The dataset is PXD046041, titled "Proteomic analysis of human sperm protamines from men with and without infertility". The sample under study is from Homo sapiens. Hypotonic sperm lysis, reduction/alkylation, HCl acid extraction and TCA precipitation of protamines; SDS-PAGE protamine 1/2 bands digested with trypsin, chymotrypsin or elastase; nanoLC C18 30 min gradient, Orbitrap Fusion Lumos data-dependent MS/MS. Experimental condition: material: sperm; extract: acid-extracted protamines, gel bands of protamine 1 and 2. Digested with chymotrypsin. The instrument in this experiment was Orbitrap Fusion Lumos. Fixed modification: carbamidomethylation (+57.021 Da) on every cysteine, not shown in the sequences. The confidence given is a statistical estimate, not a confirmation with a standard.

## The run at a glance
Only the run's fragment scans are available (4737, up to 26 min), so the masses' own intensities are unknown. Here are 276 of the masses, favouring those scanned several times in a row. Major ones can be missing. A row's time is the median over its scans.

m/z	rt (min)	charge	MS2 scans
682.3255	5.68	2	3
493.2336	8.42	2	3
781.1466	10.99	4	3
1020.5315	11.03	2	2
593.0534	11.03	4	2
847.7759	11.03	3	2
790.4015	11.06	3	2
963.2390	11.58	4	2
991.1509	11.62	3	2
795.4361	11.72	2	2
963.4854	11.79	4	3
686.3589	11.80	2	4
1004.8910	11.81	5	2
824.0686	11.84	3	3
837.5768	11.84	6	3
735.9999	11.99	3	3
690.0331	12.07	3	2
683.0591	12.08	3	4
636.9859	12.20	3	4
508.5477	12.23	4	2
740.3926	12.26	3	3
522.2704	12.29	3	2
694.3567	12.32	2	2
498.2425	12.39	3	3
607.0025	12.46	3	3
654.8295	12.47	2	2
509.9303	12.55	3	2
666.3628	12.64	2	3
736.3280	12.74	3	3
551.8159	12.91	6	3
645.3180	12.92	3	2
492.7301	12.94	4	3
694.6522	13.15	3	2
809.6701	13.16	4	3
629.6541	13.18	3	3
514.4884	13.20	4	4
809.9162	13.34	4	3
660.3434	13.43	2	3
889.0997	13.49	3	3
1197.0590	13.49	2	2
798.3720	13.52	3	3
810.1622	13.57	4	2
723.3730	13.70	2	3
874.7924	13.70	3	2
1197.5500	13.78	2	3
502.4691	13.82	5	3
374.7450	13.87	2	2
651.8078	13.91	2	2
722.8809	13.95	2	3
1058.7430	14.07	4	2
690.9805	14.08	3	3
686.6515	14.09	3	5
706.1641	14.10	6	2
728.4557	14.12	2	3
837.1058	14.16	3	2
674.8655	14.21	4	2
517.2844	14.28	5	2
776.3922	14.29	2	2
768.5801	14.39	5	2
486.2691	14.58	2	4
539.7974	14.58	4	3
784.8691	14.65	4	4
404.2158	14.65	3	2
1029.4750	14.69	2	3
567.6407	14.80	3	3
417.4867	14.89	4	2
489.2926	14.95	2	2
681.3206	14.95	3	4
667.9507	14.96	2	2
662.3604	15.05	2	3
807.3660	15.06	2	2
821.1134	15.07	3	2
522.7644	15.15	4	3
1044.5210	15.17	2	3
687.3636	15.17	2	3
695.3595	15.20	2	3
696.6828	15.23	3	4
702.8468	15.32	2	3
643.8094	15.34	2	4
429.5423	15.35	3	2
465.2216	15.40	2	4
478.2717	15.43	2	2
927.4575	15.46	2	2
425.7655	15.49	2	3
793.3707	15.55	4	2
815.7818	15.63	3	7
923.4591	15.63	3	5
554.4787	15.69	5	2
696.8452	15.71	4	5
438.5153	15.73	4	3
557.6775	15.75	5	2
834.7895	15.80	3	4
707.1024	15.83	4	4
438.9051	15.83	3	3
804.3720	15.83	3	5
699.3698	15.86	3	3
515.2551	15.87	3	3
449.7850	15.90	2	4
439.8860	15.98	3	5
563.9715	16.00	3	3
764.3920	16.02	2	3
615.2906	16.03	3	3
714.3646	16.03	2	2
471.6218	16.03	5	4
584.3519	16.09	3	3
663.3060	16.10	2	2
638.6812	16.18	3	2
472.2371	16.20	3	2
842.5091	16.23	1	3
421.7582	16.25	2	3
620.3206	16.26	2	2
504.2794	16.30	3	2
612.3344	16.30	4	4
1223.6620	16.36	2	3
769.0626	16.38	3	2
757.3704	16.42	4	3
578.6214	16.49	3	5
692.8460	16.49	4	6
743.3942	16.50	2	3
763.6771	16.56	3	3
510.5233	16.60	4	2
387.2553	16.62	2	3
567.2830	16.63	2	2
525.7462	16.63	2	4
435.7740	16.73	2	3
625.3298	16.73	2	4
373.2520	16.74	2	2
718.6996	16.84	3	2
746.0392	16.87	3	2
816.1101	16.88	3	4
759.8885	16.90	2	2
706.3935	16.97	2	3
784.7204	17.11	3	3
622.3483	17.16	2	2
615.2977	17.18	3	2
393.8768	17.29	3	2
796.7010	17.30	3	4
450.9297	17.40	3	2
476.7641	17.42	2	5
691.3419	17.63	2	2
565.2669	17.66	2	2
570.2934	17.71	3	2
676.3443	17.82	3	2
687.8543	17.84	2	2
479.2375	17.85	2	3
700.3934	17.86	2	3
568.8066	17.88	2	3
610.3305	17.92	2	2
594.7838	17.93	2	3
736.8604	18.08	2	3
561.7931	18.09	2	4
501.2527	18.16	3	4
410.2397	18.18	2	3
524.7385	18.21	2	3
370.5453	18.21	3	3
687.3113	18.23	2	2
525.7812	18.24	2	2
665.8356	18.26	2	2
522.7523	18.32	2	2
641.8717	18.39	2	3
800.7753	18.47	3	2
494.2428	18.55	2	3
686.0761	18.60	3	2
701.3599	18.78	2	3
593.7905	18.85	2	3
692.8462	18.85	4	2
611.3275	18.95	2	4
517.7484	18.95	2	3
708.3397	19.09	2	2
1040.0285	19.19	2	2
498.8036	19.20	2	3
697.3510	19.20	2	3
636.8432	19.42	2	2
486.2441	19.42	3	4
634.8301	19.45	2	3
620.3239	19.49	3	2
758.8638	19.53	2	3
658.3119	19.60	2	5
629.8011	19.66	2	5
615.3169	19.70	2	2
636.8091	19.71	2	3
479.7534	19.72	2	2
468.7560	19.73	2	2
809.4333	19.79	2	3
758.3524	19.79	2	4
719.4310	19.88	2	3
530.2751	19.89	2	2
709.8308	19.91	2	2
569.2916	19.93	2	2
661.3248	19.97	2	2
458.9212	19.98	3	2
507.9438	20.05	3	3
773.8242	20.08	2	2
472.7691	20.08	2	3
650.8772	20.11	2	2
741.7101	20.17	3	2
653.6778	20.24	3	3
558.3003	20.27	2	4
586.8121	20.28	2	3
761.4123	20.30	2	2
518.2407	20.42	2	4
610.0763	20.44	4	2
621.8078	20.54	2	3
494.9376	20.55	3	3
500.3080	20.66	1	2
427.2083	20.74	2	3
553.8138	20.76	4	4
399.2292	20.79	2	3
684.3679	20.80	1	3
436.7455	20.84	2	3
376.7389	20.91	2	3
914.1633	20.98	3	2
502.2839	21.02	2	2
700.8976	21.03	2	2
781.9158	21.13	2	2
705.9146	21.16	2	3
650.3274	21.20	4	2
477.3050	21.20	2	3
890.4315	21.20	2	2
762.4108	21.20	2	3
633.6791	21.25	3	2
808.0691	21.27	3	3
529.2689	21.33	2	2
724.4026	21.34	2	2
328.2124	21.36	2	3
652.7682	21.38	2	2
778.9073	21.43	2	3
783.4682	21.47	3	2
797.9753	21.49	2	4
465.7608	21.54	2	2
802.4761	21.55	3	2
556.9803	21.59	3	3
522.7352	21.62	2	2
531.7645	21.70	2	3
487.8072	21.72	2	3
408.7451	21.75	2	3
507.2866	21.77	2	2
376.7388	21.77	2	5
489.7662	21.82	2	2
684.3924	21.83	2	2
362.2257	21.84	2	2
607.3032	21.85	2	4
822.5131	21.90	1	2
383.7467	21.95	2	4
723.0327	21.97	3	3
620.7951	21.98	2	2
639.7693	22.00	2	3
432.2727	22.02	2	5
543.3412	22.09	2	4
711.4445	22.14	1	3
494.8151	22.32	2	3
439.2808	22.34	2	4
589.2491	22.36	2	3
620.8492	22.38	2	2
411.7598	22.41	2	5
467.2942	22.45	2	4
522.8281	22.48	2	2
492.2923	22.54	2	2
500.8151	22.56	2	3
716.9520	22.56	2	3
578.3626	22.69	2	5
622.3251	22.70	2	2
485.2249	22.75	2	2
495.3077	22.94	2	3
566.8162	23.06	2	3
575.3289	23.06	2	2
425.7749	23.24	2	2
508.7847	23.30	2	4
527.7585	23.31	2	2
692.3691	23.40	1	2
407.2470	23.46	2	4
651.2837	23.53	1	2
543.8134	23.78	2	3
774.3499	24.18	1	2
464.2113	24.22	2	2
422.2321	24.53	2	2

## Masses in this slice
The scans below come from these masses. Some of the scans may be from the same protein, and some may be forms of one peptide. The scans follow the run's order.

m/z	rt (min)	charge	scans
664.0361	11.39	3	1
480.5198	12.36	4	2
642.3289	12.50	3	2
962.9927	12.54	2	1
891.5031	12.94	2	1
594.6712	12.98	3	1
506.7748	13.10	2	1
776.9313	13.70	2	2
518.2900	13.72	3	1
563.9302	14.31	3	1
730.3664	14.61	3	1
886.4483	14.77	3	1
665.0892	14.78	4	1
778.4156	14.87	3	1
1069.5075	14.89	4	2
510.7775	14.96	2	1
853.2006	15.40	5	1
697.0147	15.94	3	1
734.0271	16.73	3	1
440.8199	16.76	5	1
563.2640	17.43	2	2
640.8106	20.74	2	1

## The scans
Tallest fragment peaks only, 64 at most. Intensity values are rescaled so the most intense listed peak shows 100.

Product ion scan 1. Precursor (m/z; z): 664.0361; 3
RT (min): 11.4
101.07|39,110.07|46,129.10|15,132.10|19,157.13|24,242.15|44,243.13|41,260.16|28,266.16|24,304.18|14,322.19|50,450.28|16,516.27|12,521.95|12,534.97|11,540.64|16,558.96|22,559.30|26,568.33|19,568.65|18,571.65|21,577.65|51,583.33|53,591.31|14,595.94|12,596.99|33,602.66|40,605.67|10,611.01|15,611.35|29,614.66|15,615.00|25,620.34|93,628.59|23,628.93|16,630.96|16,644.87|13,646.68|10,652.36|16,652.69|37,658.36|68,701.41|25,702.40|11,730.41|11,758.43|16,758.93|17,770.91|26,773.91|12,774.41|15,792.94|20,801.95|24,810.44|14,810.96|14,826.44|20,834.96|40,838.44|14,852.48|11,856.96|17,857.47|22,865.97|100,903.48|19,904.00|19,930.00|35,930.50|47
Assignment: ALHKTTKSQRHLGGSQQL
Certainty: 99%
What each peak is: 865.97: b16++ | 658.36: parent-NH3+++ | 322.19: b3 | 930.50: b17++ isotope | 110.07: imm(H) | 242.15: y2-H2O | 243.13: y2-NH3 | 834.96: y15++ | 602.66: y16+++ | 101.07: imm(Q) | 930.00: b17++ | 260.16: y2 | 770.91: y14++ | 701.41: b12++ | 266.16: int(HK) | 157.13: a2 | 801.95: b15++ | 857.47: b16-NH3++ | 792.94: b15-H2O++ | 826.44: y15-NH3++ | 903.48: y16++ | 132.10: y1 | 758.93: b14++ isotope | 856.96: b16-H2O++ | 450.28: b4 | 758.43: b14++ | 304.18: b3-H2O | 644.87: b11++

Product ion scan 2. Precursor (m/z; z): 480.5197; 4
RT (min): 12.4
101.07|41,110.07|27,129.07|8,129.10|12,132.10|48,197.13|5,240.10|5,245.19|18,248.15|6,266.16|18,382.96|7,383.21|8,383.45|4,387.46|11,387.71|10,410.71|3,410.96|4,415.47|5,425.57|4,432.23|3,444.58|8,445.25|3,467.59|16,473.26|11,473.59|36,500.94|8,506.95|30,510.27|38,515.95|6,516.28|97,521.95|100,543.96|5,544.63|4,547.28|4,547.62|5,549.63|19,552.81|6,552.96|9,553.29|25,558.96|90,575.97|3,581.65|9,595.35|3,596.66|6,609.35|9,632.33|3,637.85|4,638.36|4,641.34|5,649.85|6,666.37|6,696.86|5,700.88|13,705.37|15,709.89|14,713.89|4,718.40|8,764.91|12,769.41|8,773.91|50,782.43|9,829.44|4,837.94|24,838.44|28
Assignment: HKTTKSQRHLGGSQQLL
Certainty: 98%
What each peak is: 516.28: b14+++ | 558.96: b15+++ | 773.91: b14++ | 132.10: y1 | 101.07: imm(Q) | 473.59: b13+++ | 838.44: b15++ isotope | 110.07: imm(H) | 837.94: b15++ | 266.16: b2 | 245.19: y2 | 709.89: b13++ | 700.88: b13-H2O++ | 764.91: b14-H2O++ | 609.35: b10++ | 444.58: b12+++ | 666.37: b12++ | 248.15: b2-H2O | 552.81: b9++ | 596.66: b16+++ | 638.36: b11++ isotope | 637.85: b11++ | 425.57: b11+++

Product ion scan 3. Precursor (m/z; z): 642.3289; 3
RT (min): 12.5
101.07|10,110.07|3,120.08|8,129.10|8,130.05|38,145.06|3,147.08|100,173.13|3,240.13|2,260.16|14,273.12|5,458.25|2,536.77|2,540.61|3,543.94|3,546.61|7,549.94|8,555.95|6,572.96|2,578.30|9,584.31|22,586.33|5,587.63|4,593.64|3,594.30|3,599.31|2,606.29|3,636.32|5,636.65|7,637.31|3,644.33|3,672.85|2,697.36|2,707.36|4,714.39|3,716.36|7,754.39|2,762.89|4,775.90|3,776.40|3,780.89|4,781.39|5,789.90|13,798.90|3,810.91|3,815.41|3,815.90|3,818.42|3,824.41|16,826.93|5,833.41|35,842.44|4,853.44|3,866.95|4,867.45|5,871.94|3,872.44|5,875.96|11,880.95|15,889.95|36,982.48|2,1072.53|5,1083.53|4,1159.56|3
Assignment: SGQKGKQQTESKGSFSIQ
Certainty: 99%
What each peak is: 147.08: y1 | 130.05: y1-NH3 | 889.95: b17++ | 833.41: b16++ | 824.41: b16-H2O++ | 880.95: b17-H2O++ | 260.16: y2 | 789.90: b15++ | 101.07: imm(Q) | 120.08: imm(F) | 636.65: parent-NH3+++ | 716.36: b14++ | 826.93: y15++ | 273.12: b3 | 636.32: parent-H2O+++ | 1072.53: b10 | 781.39: b15-NH3++ | 586.33: b6 | 707.36: b14-H2O++ | 780.89: b15-H2O++ | 762.89: y14++ | 842.44: b8 | 1083.53: y10 | 644.33: b12++ | 1159.56: b11 | 145.06: b2 | 606.29: y11++ | 853.44: y8 | 714.39: b7 | 818.42: y15-NH3++ | 982.48: y9 | 697.36: b7-NH3 | 536.77: b10++ | 672.85: b13++

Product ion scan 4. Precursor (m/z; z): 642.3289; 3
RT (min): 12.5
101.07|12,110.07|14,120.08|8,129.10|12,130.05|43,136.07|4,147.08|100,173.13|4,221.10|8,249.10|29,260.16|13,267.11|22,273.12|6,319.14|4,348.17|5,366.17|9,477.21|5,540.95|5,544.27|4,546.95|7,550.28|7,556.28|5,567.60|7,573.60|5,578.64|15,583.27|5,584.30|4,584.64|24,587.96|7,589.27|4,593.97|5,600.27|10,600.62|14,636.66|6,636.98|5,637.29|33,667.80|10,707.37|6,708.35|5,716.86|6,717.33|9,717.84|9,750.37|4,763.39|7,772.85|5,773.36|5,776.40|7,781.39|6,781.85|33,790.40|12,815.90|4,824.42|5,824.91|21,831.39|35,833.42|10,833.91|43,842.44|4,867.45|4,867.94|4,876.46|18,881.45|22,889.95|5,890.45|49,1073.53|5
The same precursor as scan 3 and at about the same time. Shared peaks include that scan's b3, b8, b16++, b17++, y1 and y2.
Assignment: SGQKGKQQTESKGSFSIQ
Certainty: 60%
What each peak is: 147.08: y1 | 130.05: y1-NH3 | 881.45: b17-NH3++ | 824.91: b16-NH3++ | 260.16: y2 | 101.07: imm(Q) | 833.42: b16++ | 120.08: imm(F) | 781.39: b15-NH3++ | 273.12: b3 | 707.37: b14-H2O++ | 636.66: parent-NH3+++ | 824.42: b16-H2O++ | 889.95: b17++ | 842.44: b8

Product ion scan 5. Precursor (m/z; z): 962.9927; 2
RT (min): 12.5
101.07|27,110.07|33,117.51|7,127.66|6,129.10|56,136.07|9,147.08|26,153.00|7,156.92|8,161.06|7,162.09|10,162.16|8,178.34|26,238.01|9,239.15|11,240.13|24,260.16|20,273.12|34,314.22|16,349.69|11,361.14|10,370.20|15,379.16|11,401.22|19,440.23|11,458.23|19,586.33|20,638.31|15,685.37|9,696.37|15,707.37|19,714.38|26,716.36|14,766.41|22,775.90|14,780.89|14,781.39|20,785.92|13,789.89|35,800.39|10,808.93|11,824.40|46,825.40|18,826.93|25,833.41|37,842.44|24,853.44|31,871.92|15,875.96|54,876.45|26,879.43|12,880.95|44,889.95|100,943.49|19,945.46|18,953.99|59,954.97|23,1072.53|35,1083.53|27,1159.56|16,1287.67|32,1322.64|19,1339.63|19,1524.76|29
Same neutral mass as scan 3, at another charge and at about the same time. Shared peaks include scan 3's b15++, b16++, b17++, y1, y2, y8, y10 and y15++.
Assignment: SGQKGKQQTESKGSFSIQ
Certainty: 99%
What each peak is: 889.95: b17++ | 953.99: parent-H2O++ | 824.40: b16-H2O++ | 880.95: b17-H2O++ | 833.41: b16++ | 1072.53: b10 | 789.89: b15++ | 273.12: b3 | 1287.67: b12 | 853.44: y8 | 1524.76: y14 | 101.07: imm(Q) | 1083.53: y10 | 147.08: y1 | 714.38: b7 | 826.93: y15++ | 842.44: b8 | 766.41: y7 | 586.33: b6 | 260.16: y2 | 781.39: b15-NH3++ | 1339.63: y12 | 401.22: b4 | 943.49: b9 | 458.23: b5 | 1159.56: b11 | 314.22: int(KGK) | 696.37: b7-H2O | 638.31: y6 | 780.89: b15-H2O++ | 716.36: b14++ | 440.23: b5-H2O | 379.16: int(GSFS)

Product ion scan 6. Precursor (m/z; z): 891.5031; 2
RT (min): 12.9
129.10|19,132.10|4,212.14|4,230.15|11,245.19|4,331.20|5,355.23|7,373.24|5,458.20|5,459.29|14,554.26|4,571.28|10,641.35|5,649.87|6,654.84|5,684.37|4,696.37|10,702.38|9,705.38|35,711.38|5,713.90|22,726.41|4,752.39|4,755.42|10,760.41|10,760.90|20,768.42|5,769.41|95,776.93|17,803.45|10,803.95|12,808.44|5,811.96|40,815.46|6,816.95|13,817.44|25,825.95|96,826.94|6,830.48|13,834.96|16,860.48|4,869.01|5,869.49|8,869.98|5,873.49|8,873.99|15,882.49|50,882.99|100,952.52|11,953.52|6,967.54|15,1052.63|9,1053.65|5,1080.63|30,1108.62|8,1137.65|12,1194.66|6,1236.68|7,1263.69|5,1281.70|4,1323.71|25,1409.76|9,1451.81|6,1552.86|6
Against scan 2, the neutral mass is about 137.06 Da lighter. Recurring here: that scan's y1 and y2. Shifted by that mass, divided by the ion's charge: scan 2's b13++ to 641.35 (b12++ here), b14++ to 705.38 (b13++ here), b15++ to 769.41 (b14++ here).
Assignment: KTTKSQRHLGGSQQLL
Certainty: 99%
What each peak is: 882.99: parent-NH3++ | 825.95: b15++ | 769.41: b14++ | 882.49: parent-H2O++ | 705.38: b13++ | 1080.63: b9 | 1323.71: y12 | 817.44: b15-NH3++ | 760.90: b14-NH3++ | 776.93: y14++ | 967.54: b8 | 459.29: b4 | 816.95: b15-H2O++ | 830.48: b7 | 1137.65: b10 | 230.15: b2 | 952.52: y9 | 760.41: b14-H2O++ | 696.37: b13-H2O++ | 1409.76: b13 | 702.38: y7 | 1052.63: a9 | 1108.62: y10 | 1236.68: y11 | 355.23: y3-H2O | 1451.81: y13 | 1194.66: b11 | 1552.86: y14 | 815.46: y8 | 373.24: y3 | 641.35: b12++ | 768.42: y14-NH3++ | 331.20: b3 | 1263.69: b12-H2O | 726.41: y13++ | 132.10: y1 | 212.14: b2-H2O | 245.19: y2 | 1281.70: b12 | 684.37: y7-H2O

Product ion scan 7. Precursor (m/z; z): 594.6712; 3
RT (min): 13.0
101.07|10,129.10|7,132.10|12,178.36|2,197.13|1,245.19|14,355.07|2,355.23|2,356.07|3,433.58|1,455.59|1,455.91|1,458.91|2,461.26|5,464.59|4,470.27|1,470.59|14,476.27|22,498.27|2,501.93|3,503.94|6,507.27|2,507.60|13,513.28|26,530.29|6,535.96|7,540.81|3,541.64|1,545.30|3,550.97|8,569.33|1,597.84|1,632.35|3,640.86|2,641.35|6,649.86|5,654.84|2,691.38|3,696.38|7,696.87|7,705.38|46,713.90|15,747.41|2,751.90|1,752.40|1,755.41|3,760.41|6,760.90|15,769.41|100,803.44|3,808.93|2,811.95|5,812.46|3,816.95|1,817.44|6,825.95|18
The same neutral mass as scan 6, in a different charge state and at about the same time. The peaks in common include that scan's b12++, b13++, b14++, b15++, y1 and y2.
Assignment: KTTKSQRHLGGSQQLL
Certainty: 90%
What each peak is: 769.41: b14++ | 705.38: b13++ | 825.95: b15++ | 760.90: b14-NH3++ | 245.19: y2 | 132.10: y1 | 101.07: imm(Q) | 696.87: b13-NH3++ | 696.38: b13-H2O++ | 641.35: b12++ | 760.41: b14-H2O++ | 817.44: b15-NH3++ | 632.35: b12-H2O++ | 812.46: b7-H2O | 540.81: b9++ | 355.23: y3-H2O | 816.95: b15-H2O++ | 597.84: b11++ | 569.33: b10++

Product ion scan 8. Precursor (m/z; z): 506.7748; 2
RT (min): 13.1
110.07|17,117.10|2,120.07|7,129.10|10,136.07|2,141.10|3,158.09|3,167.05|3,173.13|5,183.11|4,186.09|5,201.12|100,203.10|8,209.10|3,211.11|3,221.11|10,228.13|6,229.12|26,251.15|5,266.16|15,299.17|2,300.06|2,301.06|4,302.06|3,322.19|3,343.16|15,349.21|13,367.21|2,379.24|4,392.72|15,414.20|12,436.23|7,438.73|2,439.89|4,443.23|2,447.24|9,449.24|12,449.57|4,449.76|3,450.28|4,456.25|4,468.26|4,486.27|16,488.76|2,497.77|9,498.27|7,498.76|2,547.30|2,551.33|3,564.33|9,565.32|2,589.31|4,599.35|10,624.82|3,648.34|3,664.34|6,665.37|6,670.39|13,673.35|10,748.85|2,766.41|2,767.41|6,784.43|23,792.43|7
Assignment: DLNALHKTT
Certainty: 99%
What each peak is: 201.12: a2 | 229.12: b2 | 784.43: y7 | 110.07: imm(H) | 486.27: y4 | 266.16: int(HK) | 343.16: b3 | 392.72: y7++ | 670.39: y6 | 349.21: y3 | 414.20: b4 | 221.11: y2 | 599.35: y5 | 447.24: b8++ | 497.77: parent-H2O++ | 203.10: y2-H2O | 120.07: y1 | 498.27: parent-NH3++ | 792.43: b7 | 436.23: int(NALH) | 664.34: b6 | 767.41: y7-NH3 | 228.13: int(LN) | 186.09: int(NA) | 251.15: int(LH) | 450.28: int(ALHK) | 468.26: y4-H2O | 379.24: int(LHK) | 322.19: int(ALH) | 211.11: b2-H2O | 158.09: int(NA-CO) | 438.73: b8-NH3++ | 299.17: int(LNA) | 367.21: int(HKT)

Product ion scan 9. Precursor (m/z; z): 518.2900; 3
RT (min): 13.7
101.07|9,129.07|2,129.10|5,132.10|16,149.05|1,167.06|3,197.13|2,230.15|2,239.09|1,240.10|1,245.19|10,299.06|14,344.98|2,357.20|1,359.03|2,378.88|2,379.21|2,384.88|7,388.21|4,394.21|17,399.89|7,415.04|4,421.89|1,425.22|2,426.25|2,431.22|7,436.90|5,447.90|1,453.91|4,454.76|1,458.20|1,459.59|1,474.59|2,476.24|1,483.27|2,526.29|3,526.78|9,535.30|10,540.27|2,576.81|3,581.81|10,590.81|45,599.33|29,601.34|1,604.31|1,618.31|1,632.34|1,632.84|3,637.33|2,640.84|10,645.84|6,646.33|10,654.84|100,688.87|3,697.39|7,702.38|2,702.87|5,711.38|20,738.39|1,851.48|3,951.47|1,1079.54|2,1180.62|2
Compared with scan 6, the neutral mass is about 229.14 Da lighter. Shared peaks include scan 6's y1, y2 and y7. Shifted by that mass, divided by the ion's charge: that scan's b4 to 230.15 (b2 here), b7 to 601.34 (b5 here), b8 to 738.39 (b6 here), b9 to 851.48 (b7 here), b12++ to 526.78 (b10++ here).
Assignment: TKSQRHLGGSQQLL
Certainty: 99%
What each peak is: 654.84: b12++ | 590.81: b11++ | 711.38: b13++ | 132.10: y1 | 581.81: b11-H2O++ | 646.33: b12-NH3++ | 245.19: y2 | 526.78: b10++ | 101.07: imm(Q) | 645.84: b12-H2O++ | 702.87: b13-NH3++ | 851.48: b7 | 483.27: b9++ | 230.15: b2 | 702.38: y7 | 1180.62: b11 | 426.25: b7++ | 738.39: b6 | 454.76: b8++ | 601.34: b5

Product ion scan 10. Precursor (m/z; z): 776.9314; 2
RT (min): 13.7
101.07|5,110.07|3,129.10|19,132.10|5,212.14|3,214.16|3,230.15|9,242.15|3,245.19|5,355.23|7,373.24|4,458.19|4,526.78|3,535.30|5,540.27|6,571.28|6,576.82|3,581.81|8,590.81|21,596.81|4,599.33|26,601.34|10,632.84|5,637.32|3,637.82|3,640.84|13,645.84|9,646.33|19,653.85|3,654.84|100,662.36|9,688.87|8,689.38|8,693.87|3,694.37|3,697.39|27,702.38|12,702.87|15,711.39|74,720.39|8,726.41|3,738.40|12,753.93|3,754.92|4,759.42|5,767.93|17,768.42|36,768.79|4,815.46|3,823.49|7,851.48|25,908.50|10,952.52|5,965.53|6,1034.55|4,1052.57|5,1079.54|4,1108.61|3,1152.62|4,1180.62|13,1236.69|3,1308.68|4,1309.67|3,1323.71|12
The same neutral mass as scan 9, in a different charge state and at about the same time. Shared peaks include that scan's b10++, b11, b11++, b12++, b13++, y1, y2 and y7.
Assignment: TKSQRHLGGSQQLL
Certainty: 99%
What each peak is: 654.84: b12++ | 711.39: b13++ | 768.42: parent-NH3++ | 851.48: b7 | 590.81: b11++ | 646.33: b12-NH3++ | 767.93: parent-H2O++ | 702.87: b13-NH3++ | 1180.62: b11 | 702.38: y7 | 1323.71: y12 | 738.40: b6 | 601.34: b5 | 908.50: b8 | 230.15: b2 | 645.84: b12-H2O++ | 662.36: y12++ | 581.81: b11-H2O++ | 720.39: b6-H2O | 355.23: y3-H2O | 823.49: a7 | 965.53: b9 | 132.10: y1 | 952.52: y9 | 245.19: y2 | 101.07: imm(Q) | 1034.55: b10-H2O | 1308.68: b12 | 373.24: y3 | 1152.62: a11 | 726.41: y13++ | 1108.61: y10 | 242.15: int(QL) | 214.16: int(QL-CO) | 110.07: imm(H) | 526.78: b10++ | 815.46: y8 | 212.14: b2-H2O | 653.85: y12-NH3++ | 1236.69: y11

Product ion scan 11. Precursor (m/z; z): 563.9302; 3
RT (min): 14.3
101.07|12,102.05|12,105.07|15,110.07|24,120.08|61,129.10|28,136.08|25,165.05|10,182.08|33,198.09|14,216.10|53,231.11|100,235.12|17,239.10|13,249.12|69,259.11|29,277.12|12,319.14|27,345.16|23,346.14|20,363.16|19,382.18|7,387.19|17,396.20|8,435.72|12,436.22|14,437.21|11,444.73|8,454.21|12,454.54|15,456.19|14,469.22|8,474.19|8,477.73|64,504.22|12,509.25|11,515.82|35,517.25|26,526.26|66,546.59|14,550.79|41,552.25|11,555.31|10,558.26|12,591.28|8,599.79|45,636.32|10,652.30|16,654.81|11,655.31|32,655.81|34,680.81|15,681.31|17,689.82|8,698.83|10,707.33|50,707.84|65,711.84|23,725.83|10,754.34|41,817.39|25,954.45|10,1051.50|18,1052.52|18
Assignment: EFSQFPHGQKGQHY
Certainty: 99%
What each peak is: 249.12: a2 | 526.26: y9++ | 707.84: y12++ isotope | 477.73: y8++ | 120.08: imm(F) | 216.10: int(SQ) | 707.33: y12++ | 599.79: y10++ | 655.81: y11-NH3++ isotope | 182.08: y1 | 655.31: y11-NH3++ | 259.11: b2-H2O | 319.14: y2 | 817.39: y7 | 136.08: imm(Y) | 110.07: imm(H) | 345.16: int(FSQ-H2O) | 346.14: b3-H2O | 363.16: int(FSQ) | 1051.50: y9 | 235.12: int(PH) | 198.09: int(SQ-H2O) | 504.22: y4 | 101.07: imm(Q) | 102.05: a1 | 558.26: parent-NH3+++ | 277.12: b2 | 954.45: y8 | 474.19: b4-H2O | 591.28: y10-NH3++ | 469.22: y8-NH3++ | 382.18: int(FPH)

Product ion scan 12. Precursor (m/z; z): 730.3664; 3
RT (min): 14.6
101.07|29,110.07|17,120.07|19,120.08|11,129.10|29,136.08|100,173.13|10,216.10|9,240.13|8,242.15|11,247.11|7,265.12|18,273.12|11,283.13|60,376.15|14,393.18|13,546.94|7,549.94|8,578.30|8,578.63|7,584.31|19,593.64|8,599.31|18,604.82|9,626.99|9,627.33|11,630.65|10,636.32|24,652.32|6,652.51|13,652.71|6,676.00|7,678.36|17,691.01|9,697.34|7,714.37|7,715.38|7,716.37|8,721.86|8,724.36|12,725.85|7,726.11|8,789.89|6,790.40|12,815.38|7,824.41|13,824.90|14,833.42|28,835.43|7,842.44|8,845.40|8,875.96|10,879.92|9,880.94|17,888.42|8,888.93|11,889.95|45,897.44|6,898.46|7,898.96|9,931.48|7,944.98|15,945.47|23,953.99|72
Compared with scan 5, this peptide measures about 264.11 Da heavier. The peaks in common include that scan's b3, b8, b14++, b15++, b16++ and b17++.
Assignment: SGQKGKQQTESKGSFSIQYT
Certainty: 90%
What each peak is: 136.08: imm(Y) | 953.99: b18++ | 283.13: y2 | 889.95: b17++ | 101.07: imm(Q) | 833.42: b16++ | 945.47: b18-NH3++ | 120.07: y1 | 265.12: y2-H2O | 880.94: b17-H2O++ | 944.98: b18-H2O++ | 824.90: b16-NH3++ | 393.18: y3-H2O | 824.41: b16-H2O++ | 724.36: parent-H2O+++ | 790.40: b15++ isotope | 120.08: imm(F) | 273.12: b3 | 242.15: int(IQ) | 716.37: b14++ | 842.44: b8 | 845.40: y7 | 789.89: b15++

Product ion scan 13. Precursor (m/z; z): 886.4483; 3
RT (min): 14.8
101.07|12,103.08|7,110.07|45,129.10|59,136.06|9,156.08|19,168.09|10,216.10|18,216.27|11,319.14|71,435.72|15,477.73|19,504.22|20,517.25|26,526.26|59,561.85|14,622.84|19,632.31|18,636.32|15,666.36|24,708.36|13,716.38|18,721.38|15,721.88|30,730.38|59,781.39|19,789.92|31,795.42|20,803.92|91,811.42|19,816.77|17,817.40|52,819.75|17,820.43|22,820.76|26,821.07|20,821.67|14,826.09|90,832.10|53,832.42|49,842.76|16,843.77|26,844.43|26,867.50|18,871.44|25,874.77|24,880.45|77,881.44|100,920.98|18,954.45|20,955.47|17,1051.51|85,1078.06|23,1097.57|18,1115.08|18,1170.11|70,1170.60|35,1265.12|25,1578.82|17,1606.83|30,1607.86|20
Compared with scan 11, the neutral mass is about 967.55 Da heavier. Recurring here: scan 11's y2, y4, y7, y8, y8++, y9 and y9++.
Assignment: KGGSKGRLPSEFSQFPHGQKGQHY
Certainty: 90%
What each peak is: 803.92: b15++ | 1051.51: y9 | 880.45: parent-H2O+++ | 319.14: y2 | 1170.11: b22++ | 730.38: b14++ | 526.26: y9++ | 817.40: y7 | 110.07: imm(H) | 1606.83: b15 | 721.88: b14-NH3++ | 1265.12: y23++ | 666.36: b13++ | 504.22: y4 | 795.42: b15-NH3++ | 954.45: y8 | 622.84: b12++ | 477.73: y8++ | 632.31: y5 | 920.98: b17++ | 216.10: int(SQ) | 1097.57: b21-NH3++ | 721.38: b14-H2O++ | 101.07: imm(Q)

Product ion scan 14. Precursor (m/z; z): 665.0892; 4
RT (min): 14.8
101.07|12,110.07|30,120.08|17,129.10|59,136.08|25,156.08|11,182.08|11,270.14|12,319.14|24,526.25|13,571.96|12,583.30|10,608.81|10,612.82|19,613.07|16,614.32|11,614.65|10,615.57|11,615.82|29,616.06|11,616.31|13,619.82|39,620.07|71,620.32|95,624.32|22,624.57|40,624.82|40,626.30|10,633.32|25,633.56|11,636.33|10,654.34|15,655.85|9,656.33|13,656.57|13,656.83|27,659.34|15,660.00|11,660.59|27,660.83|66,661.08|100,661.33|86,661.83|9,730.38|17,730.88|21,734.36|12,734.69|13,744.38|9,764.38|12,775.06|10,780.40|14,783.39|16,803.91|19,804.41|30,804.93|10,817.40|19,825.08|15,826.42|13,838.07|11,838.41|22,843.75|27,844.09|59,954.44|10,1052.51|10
The same neutral mass as scan 13, in a different charge state and at about the same time. Shared peaks include scan 13's b14++, b15++, y2, y7, y8 and y9++.
Assignment: KGGSKGRLPSEFSQFPHGQKGQHY
Certainty: 90%
What each peak is: 661.08: parent-NH3++++ isotope | 661.33: parent-NH3++++ 2nd isotope | 660.83: parent-NH3++++ | 844.09: y23+++ isotope | 110.07: imm(H) | 804.41: b15++ isotope | 843.75: y23+++ | 660.59: parent-H2O++++ | 136.08: imm(Y) | 633.32: b18+++ | 319.14: y2 | 730.88: b14++ isotope | 817.40: y7 | 803.91: b15++ | 730.38: b14++ | 120.08: imm(F) | 780.40: b22+++ | 526.25: y9++ | 101.07: imm(Q) | 614.32: b17+++ | 182.08: y1 | 954.44: y8

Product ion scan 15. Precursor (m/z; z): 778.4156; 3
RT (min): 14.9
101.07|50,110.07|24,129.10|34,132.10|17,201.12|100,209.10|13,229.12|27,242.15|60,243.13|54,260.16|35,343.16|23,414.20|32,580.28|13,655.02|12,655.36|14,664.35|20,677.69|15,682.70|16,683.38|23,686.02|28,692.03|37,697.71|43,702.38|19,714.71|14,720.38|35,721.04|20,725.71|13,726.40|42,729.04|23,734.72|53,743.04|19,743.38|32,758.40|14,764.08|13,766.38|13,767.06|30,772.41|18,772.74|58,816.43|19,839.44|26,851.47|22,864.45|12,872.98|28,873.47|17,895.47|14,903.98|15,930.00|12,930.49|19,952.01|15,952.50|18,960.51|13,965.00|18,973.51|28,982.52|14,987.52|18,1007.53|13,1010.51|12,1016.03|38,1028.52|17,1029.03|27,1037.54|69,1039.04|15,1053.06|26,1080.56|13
Relative to scan 1, this peptide measures about 343.14 Da heavier. Shared peaks include scan 1's y1 and y2. Shifted by that mass, divided by the ion's charge: scan 1's b11++ to 816.43 (b14++ here), b12++ to 872.98 (b15++ here), b14++ to 930.00 (b17++ here), b15++ to 973.51 (b18++ here), b16++ to 1037.54 (b19++ here).
Assignment: DLNALHKTTKSQ[Deamidated]RHLGGSQQL
Certainty: 75%
Other candidates: DLNALHKTTKSQR[Deamidated]HLGGSQQL, probability 10%
Too few site-determining ions to place the modification firmly.
What each peak is (best match): 201.12: a2 | 1037.54: b19++ | 242.15: y2-H2O | 772.74: parent-NH3+++ | 243.13: y2-NH3 | 101.07: imm(Q) | 260.16: y2 | 414.20: b4 | 973.51: b18++ | 872.98: b15++ | 1029.03: b19-NH3++ | 229.12: b2 | 839.44: y8 | 1053.06: y19++ | 110.07: imm(H) | 343.16: b3 | 664.35: b6 | 816.43: b14++ | 930.49: b17++ isotope | 702.38: y7 | 772.41: parent-H2O+++ | 965.00: b18-NH3++ | 987.52: y18-NH3++ | 1028.52: b19-H2O++ | 132.10: y1 | 903.98: y16++ | 952.01: y17-NH3++ | 895.47: y16-NH3++ | 960.51: y17++ | 864.45: b15-NH3++ | 930.00: b17++

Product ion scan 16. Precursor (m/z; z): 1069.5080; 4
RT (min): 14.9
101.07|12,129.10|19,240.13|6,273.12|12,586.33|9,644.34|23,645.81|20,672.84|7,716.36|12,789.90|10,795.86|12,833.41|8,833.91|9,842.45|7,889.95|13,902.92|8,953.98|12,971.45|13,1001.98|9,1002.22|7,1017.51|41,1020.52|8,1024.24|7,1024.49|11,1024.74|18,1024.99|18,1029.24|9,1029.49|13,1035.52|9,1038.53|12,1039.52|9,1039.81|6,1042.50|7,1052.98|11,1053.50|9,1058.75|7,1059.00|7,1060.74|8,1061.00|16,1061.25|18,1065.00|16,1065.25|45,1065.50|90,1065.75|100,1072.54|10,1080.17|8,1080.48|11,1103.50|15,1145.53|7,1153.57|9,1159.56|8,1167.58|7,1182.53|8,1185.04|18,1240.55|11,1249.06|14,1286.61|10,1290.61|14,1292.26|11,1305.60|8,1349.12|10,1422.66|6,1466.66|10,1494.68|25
Assignment: SGQKGKQQTESKGSFSIQYTYHVDANDHDQSRK[Methyl]SQQY
Certainty: 45%
Other candidates: SGQKGKQQTESKGSFSIQYTYHVDANDHDQSR[Methyl]KSQQY, probability 40%
Too few site-determining ions to place the modification firmly.
What each peak is (best match): 1065.75: parent-NH3++++ 2nd isotope | 1065.50: parent-NH3++++ isotope | 1065.25: parent-NH3++++ | 1494.68: y25++ | 644.34: b12++ | 645.81: y10++ | 1185.04: y19++ | 1065.00: parent-H2O++++ | 1103.50: y18++ | 1249.06: y20++ | 1290.61: y10 | 971.45: y16++ | 889.95: b17++ | 795.86: y13++ | 273.12: b3 | 953.98: b18++ | 101.07: imm(Q) | 716.36: b14++ | 1038.53: y8 | 1240.55: y20-NH3++ | 1292.26: y33+++ | 1052.98: y17++ | 1072.54: b10 | 789.90: b15++ | 1349.12: y22++ | 833.91: b16++ isotope | 1035.52: b19++ | 586.33: b6 | 1153.57: y9 | 1020.52: y8-H2O | 1159.56: b11 | 902.92: y15++ | 1305.60: y21++ | 833.41: b16++ | 842.45: b8 | 672.84: b13++ | 1167.58: b21++ | 1422.66: y23++

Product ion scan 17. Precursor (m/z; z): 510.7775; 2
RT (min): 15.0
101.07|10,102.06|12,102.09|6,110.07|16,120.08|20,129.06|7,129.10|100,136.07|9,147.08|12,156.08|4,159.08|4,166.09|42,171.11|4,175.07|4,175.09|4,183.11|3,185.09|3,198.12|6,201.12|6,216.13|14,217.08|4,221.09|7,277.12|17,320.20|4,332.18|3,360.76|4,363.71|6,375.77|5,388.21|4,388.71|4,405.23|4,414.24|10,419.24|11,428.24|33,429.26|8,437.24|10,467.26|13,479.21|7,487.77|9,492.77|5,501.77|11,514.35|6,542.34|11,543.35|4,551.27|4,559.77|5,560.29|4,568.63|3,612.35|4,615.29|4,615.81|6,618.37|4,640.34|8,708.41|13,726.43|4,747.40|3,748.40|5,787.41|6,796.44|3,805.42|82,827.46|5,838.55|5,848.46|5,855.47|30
Assignment: SKGRLPSEF
Certainty: 99%
What each peak is: 805.42: y7 | 166.09: y1 | 428.24: b8++ | 855.47: b8 | 120.08: imm(F) | 277.12: y2-H2O | 216.13: b2 | 467.26: y8++ | 708.41: b7-H2O | 102.06: imm(E) | 501.77: parent-H2O++ | 419.24: b8-H2O++ | 542.34: b5 | 429.26: b4 | 479.21: y4 | 787.41: y7-H2O | 514.35: a5 | 198.12: b2-H2O | 363.71: b7++ | 748.40: y6 | 726.43: b7 | 217.08: int(SE) | 320.20: b6++ | 185.09: int(PS)

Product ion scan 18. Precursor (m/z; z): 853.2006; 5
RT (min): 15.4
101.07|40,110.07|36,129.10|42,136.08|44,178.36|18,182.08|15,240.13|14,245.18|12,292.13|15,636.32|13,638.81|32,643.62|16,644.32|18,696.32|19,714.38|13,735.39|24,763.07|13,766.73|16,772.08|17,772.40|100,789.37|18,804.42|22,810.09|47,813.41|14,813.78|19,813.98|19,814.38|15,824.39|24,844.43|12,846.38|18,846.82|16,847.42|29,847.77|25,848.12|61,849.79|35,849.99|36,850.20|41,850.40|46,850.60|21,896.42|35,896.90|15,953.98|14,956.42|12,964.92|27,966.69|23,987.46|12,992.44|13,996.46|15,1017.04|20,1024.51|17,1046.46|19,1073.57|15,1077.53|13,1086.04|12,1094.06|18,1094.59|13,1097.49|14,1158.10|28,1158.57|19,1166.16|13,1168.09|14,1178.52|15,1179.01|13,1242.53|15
Assignment: SGQKGKQQTESKGSFSIQYTYHVDAN[Deamidated]DHDQSRKSQQY
Certainty: 80%
What each peak is: 850.40: parent-NH3^5 3rd isotope | 136.08: imm(Y) | 850.20: parent-NH3^5 2nd isotope | 101.07: imm(Q) | 849.99: parent-NH3^5 isotope | 110.07: imm(H) | 849.79: parent-NH3^5 | 896.42: y15++ | 638.81: y10++ | 964.92: y16++ | 824.39: b22+++ | 1158.57: b21-H2O++ | 1046.46: y17++ | 696.32: y11++ | 789.37: y13++ | 644.32: b12++ | 1024.51: y8 | 643.62: y16+++ | 182.08: y1 | 1242.53: y20++ | 1178.52: y19++ | 292.13: y2-H2O | 953.98: b18++ | 636.32: b18+++ | 714.38: b7 | 1077.53: b20-NH3++ | 992.44: y25+++ | 1086.04: b20++ | 956.42: y16-NH3++

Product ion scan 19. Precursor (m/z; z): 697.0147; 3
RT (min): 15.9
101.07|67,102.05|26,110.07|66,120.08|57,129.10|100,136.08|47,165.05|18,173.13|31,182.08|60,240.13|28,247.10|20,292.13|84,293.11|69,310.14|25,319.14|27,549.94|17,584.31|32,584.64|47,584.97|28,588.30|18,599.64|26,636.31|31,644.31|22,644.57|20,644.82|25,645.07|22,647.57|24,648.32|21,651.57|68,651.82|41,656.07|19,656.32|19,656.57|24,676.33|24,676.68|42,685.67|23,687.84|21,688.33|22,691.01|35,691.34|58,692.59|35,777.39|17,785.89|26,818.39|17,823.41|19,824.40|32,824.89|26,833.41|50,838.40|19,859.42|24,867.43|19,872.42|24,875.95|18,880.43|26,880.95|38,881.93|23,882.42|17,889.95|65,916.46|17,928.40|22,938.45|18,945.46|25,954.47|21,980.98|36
Assignment: SGQKGKQQTESKGSFSIQY via the M+1 peak
Certainty: 60%
What each peak is: 292.13: y2-H2O | 293.11: y2-NH3 | 101.07: imm(Q) | 889.95: b17++ | 182.08: y1 | 120.08: imm(F) | 833.41: b16++ | 136.08: imm(Y) | 880.95: b17-H2O++ | 691.01: parent-NH3+++ | 824.40: b16-H2O++ | 824.89: b16-NH3++ | 102.05: imm(E) | 945.46: b18-NH3++ | 310.14: y2 | 688.33: y12++ isotope | 687.84: y12++

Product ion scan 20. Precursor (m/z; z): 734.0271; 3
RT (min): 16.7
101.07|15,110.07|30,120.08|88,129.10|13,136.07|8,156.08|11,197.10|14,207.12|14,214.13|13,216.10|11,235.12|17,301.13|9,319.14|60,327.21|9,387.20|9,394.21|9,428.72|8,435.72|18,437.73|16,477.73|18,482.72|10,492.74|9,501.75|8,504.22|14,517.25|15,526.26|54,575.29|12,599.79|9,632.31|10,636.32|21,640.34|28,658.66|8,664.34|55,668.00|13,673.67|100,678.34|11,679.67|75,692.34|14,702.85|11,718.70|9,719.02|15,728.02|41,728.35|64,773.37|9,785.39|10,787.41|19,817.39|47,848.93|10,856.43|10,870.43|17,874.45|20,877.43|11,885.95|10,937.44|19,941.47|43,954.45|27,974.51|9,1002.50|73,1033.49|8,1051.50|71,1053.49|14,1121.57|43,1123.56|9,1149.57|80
Against scan 13, the neutral mass is about 457.26 Da lighter. Shared peaks include that scan's y2, y4, y5, y7, y8, y8++, y9 and y9++. Moved by the same mass, divided by the ion's charge: scan 13's b12++ to 394.21 (b7++ here), b13++ to 437.73 (b8++ here), b14++ to 501.75 (b9++ here), b15 to 1149.57 (b10 here), b15++ to 575.29 (b10++ here).
Assignment: GRLPSEFSQFPHGQKGQHY
Certainty: 99%
What each peak is: 120.08: imm(F) | 1149.57: b10 | 1002.50: b9 | 1051.50: y9 | 728.35: parent-NH3+++ | 319.14: y2 | 526.26: y9++ | 817.39: y7 | 1121.57: a10 | 941.47: b17++ | 728.02: parent-H2O+++ | 110.07: imm(H) | 640.34: b6 | 954.45: y8 | 874.45: b8 | 787.41: b7 | 937.44: y16++ | 477.73: y8++ | 235.12: int(PH) | 437.73: b8++ | 101.07: imm(Q) | 197.10: b2-NH3 | 692.34: b12++ | 504.22: y4 | 207.12: int(PH-CO) | 214.13: b2 | 575.29: b10++ | 216.10: int(SQ) | 877.43: b16++ | 848.93: b15++ | 856.43: b8-H2O | 632.31: y5 | 327.21: b3 | 394.21: b7++ | 492.74: b9-H2O++ | 599.79: y10++ | 301.13: y2-H2O | 136.07: imm(Y) | 428.72: b8-H2O++ | 501.75: b9++

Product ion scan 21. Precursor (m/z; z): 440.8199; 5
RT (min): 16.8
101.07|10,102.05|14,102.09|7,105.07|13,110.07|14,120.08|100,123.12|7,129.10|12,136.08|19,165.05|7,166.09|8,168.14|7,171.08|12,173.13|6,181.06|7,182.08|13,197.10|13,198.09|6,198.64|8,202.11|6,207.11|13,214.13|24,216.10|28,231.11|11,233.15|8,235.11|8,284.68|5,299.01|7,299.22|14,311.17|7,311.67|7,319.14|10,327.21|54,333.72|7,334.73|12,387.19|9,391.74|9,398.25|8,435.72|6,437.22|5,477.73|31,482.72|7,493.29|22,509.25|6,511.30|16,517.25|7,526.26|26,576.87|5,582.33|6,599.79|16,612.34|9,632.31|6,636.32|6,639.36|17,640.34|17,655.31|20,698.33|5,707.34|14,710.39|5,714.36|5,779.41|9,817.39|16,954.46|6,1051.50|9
The same neutral mass as scan 20, in a different charge state and at about the same time. Shared peaks include that scan's y2, y5, y7, y8, y8++, y9, y9++ and y10++.
Assignment: GRLPSEFSQFPHGQKGQHY
Certainty: 99%
What each peak is: 120.08: imm(F) | 327.21: b3 | 477.73: y8++ | 216.10: int(SQ) | 526.26: y9++ | 214.13: b2 | 493.29: b5-H2O | 655.31: y11-NH3++ | 136.08: imm(Y) | 640.34: b6 | 599.79: y10++ | 511.30: b5 | 817.39: y7 | 102.05: imm(E) | 707.34: y12++ | 110.07: imm(H) | 299.22: a3 | 182.08: y1 | 197.10: b2-NH3 | 319.14: y2 | 101.07: imm(Q) | 612.34: a6 | 1051.50: y9 | 311.67: b6-H2O++ | 954.46: y8 | 198.09: int(SQ-H2O) | 632.31: y5 | 698.33: y12-H2O++ | 437.22: parent-H2O^5

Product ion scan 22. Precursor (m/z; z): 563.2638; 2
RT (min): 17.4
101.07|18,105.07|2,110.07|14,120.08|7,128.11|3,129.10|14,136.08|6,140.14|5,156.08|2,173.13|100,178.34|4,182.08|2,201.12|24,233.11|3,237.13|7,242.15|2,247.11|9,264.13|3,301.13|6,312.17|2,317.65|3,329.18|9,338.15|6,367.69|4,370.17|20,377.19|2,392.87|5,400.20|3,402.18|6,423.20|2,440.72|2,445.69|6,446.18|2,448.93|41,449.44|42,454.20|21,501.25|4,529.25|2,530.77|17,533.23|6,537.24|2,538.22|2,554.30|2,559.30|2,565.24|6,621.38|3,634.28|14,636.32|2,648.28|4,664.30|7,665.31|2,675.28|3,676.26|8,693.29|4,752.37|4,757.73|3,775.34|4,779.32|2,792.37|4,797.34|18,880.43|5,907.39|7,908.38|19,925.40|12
Assignment: SIQYTYHVD
Certainty: 99%
What each peak is: 173.13: a2 | 201.12: b2 | 454.20: y7-H2O++ | 370.17: y3 | 908.38: y7-NH3 | 101.07: imm(Q) | 797.34: y6 | 634.28: y5 | 110.07: imm(H) | 925.40: y7 | 329.18: b3 | 907.39: y7-H2O | 237.13: int(HV) | 533.23: y4 | 565.24: int(YTYH) | 136.08: imm(Y) | 301.13: int(YH) | 402.18: int(TYH) | 501.25: int(TYHV) | 317.65: y5++ | 233.11: y2 | 400.20: int(YHV) | 242.15: int(IQ) | 779.32: y6-H2O

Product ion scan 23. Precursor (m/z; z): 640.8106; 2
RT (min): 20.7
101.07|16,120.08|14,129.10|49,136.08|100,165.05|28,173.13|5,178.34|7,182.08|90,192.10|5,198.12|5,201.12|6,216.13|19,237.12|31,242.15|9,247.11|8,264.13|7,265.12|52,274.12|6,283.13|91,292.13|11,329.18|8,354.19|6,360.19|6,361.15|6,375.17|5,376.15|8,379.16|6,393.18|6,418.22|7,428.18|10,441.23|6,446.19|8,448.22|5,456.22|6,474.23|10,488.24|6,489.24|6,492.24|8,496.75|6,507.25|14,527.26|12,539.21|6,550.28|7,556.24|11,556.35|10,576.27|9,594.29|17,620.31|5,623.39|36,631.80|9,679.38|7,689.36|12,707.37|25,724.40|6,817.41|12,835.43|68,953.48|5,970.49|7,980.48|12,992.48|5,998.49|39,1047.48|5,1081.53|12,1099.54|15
Assignment: SKGSFSIQYTY
Certainty: 99%
What each peak is: 136.08: imm(Y) | 283.13: y2 | 182.08: y1 | 835.43: b8 | 265.12: y2-H2O | 998.49: b9 | 707.37: b7 | 216.13: b2 | 594.29: b6 | 101.07: imm(Q) | 1099.54: b10 | 120.08: imm(F) | 507.25: b5 | 1081.53: b10-H2O | 817.41: b8-H2O | 980.48: b9-H2O | 689.36: b7-H2O | 292.13: int(QY) | 556.24: y4-H2O | 428.18: y3-H2O | 576.27: b6-H2O | 631.80: parent-H2O++ | 242.15: int(IQ) | 329.18: int(SIQ) | 418.22: b8++ | 264.13: int(QY-CO) | 550.28: b10++ | 679.38: a7 | 970.49: a9 | 489.24: b5-H2O | 360.19: b4 | 393.18: int(QYT) | 379.16: int(GSFS) | 201.12: int(SI) | 354.19: b7++ | 198.12: b2-H2O | 1047.48: y9-H2O | 173.13: int(SI-CO) | 375.17: int(QYT-H2O)

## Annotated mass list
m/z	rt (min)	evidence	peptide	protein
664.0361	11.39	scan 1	ALHKTTKSQRHLGGSQQL	SEMG1
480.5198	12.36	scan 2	HKTTKSQRHLGGSQQLL	SEMG1
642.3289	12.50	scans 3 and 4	SGQKGKQQTESKGSFSIQ	SEMG1
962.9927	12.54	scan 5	SGQKGKQQTESKGSFSIQ	SEMG1
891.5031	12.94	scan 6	KTTKSQRHLGGSQQLL	SEMG1
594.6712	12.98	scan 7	KTTKSQRHLGGSQQLL	SEMG1
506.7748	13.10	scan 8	DLNALHKTT	SEMG1
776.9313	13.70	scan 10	TKSQRHLGGSQQLL	SEMG1
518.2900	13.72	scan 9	TKSQRHLGGSQQLL	SEMG1
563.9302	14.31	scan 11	EFSQFPHGQKGQHY	SEMG1
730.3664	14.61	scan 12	SGQKGKQQTESKGSFSIQYT	SEMG1
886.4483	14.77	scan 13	KGGSKGRLPSEFSQFPHGQKGQHY	SEMG1
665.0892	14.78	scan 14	KGGSKGRLPSEFSQFPHGQKGQHY	SEMG1
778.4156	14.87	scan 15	DLNALHKTTKSQ[Deamidated]RHLGGSQQL (site uncertain)	SEMG1
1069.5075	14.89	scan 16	SGQKGKQQTESKGSFSIQYTYHVDANDHDQSRK[Methyl]SQQY (site uncertain)	SEMG1
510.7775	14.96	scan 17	SKGRLPSEF	SEMG1
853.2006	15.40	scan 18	SGQKGKQQTESKGSFSIQYTYHVDAN[Deamidated]DHDQSRKSQQY (uncertain)	SEMG1, if the peptide is right
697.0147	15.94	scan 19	SGQKGKQQTESKGSFSIQY via the M+1 peak (uncertain)	SEMG1, if the peptide is right
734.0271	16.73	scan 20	GRLPSEFSQFPHGQKGQHY	SEMG1
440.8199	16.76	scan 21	GRLPSEFSQFPHGQKGQHY	SEMG1
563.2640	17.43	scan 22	SIQYTYHVD	SEMG1
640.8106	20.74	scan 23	SKGSFSIQYTY	SEMG1

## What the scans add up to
- Scans 1, 2, 3, 5, 6, 7, 8, 9, 10, 11, 12, 13, 14, 15, 16, 17, 20, 21, 22 and 23: 15 peptides of Semenogelin-1 (SEMG1, P04279). These scans cover residues 25-107 of its 462 residues. Scans 4, 18 and 19 may belong here too.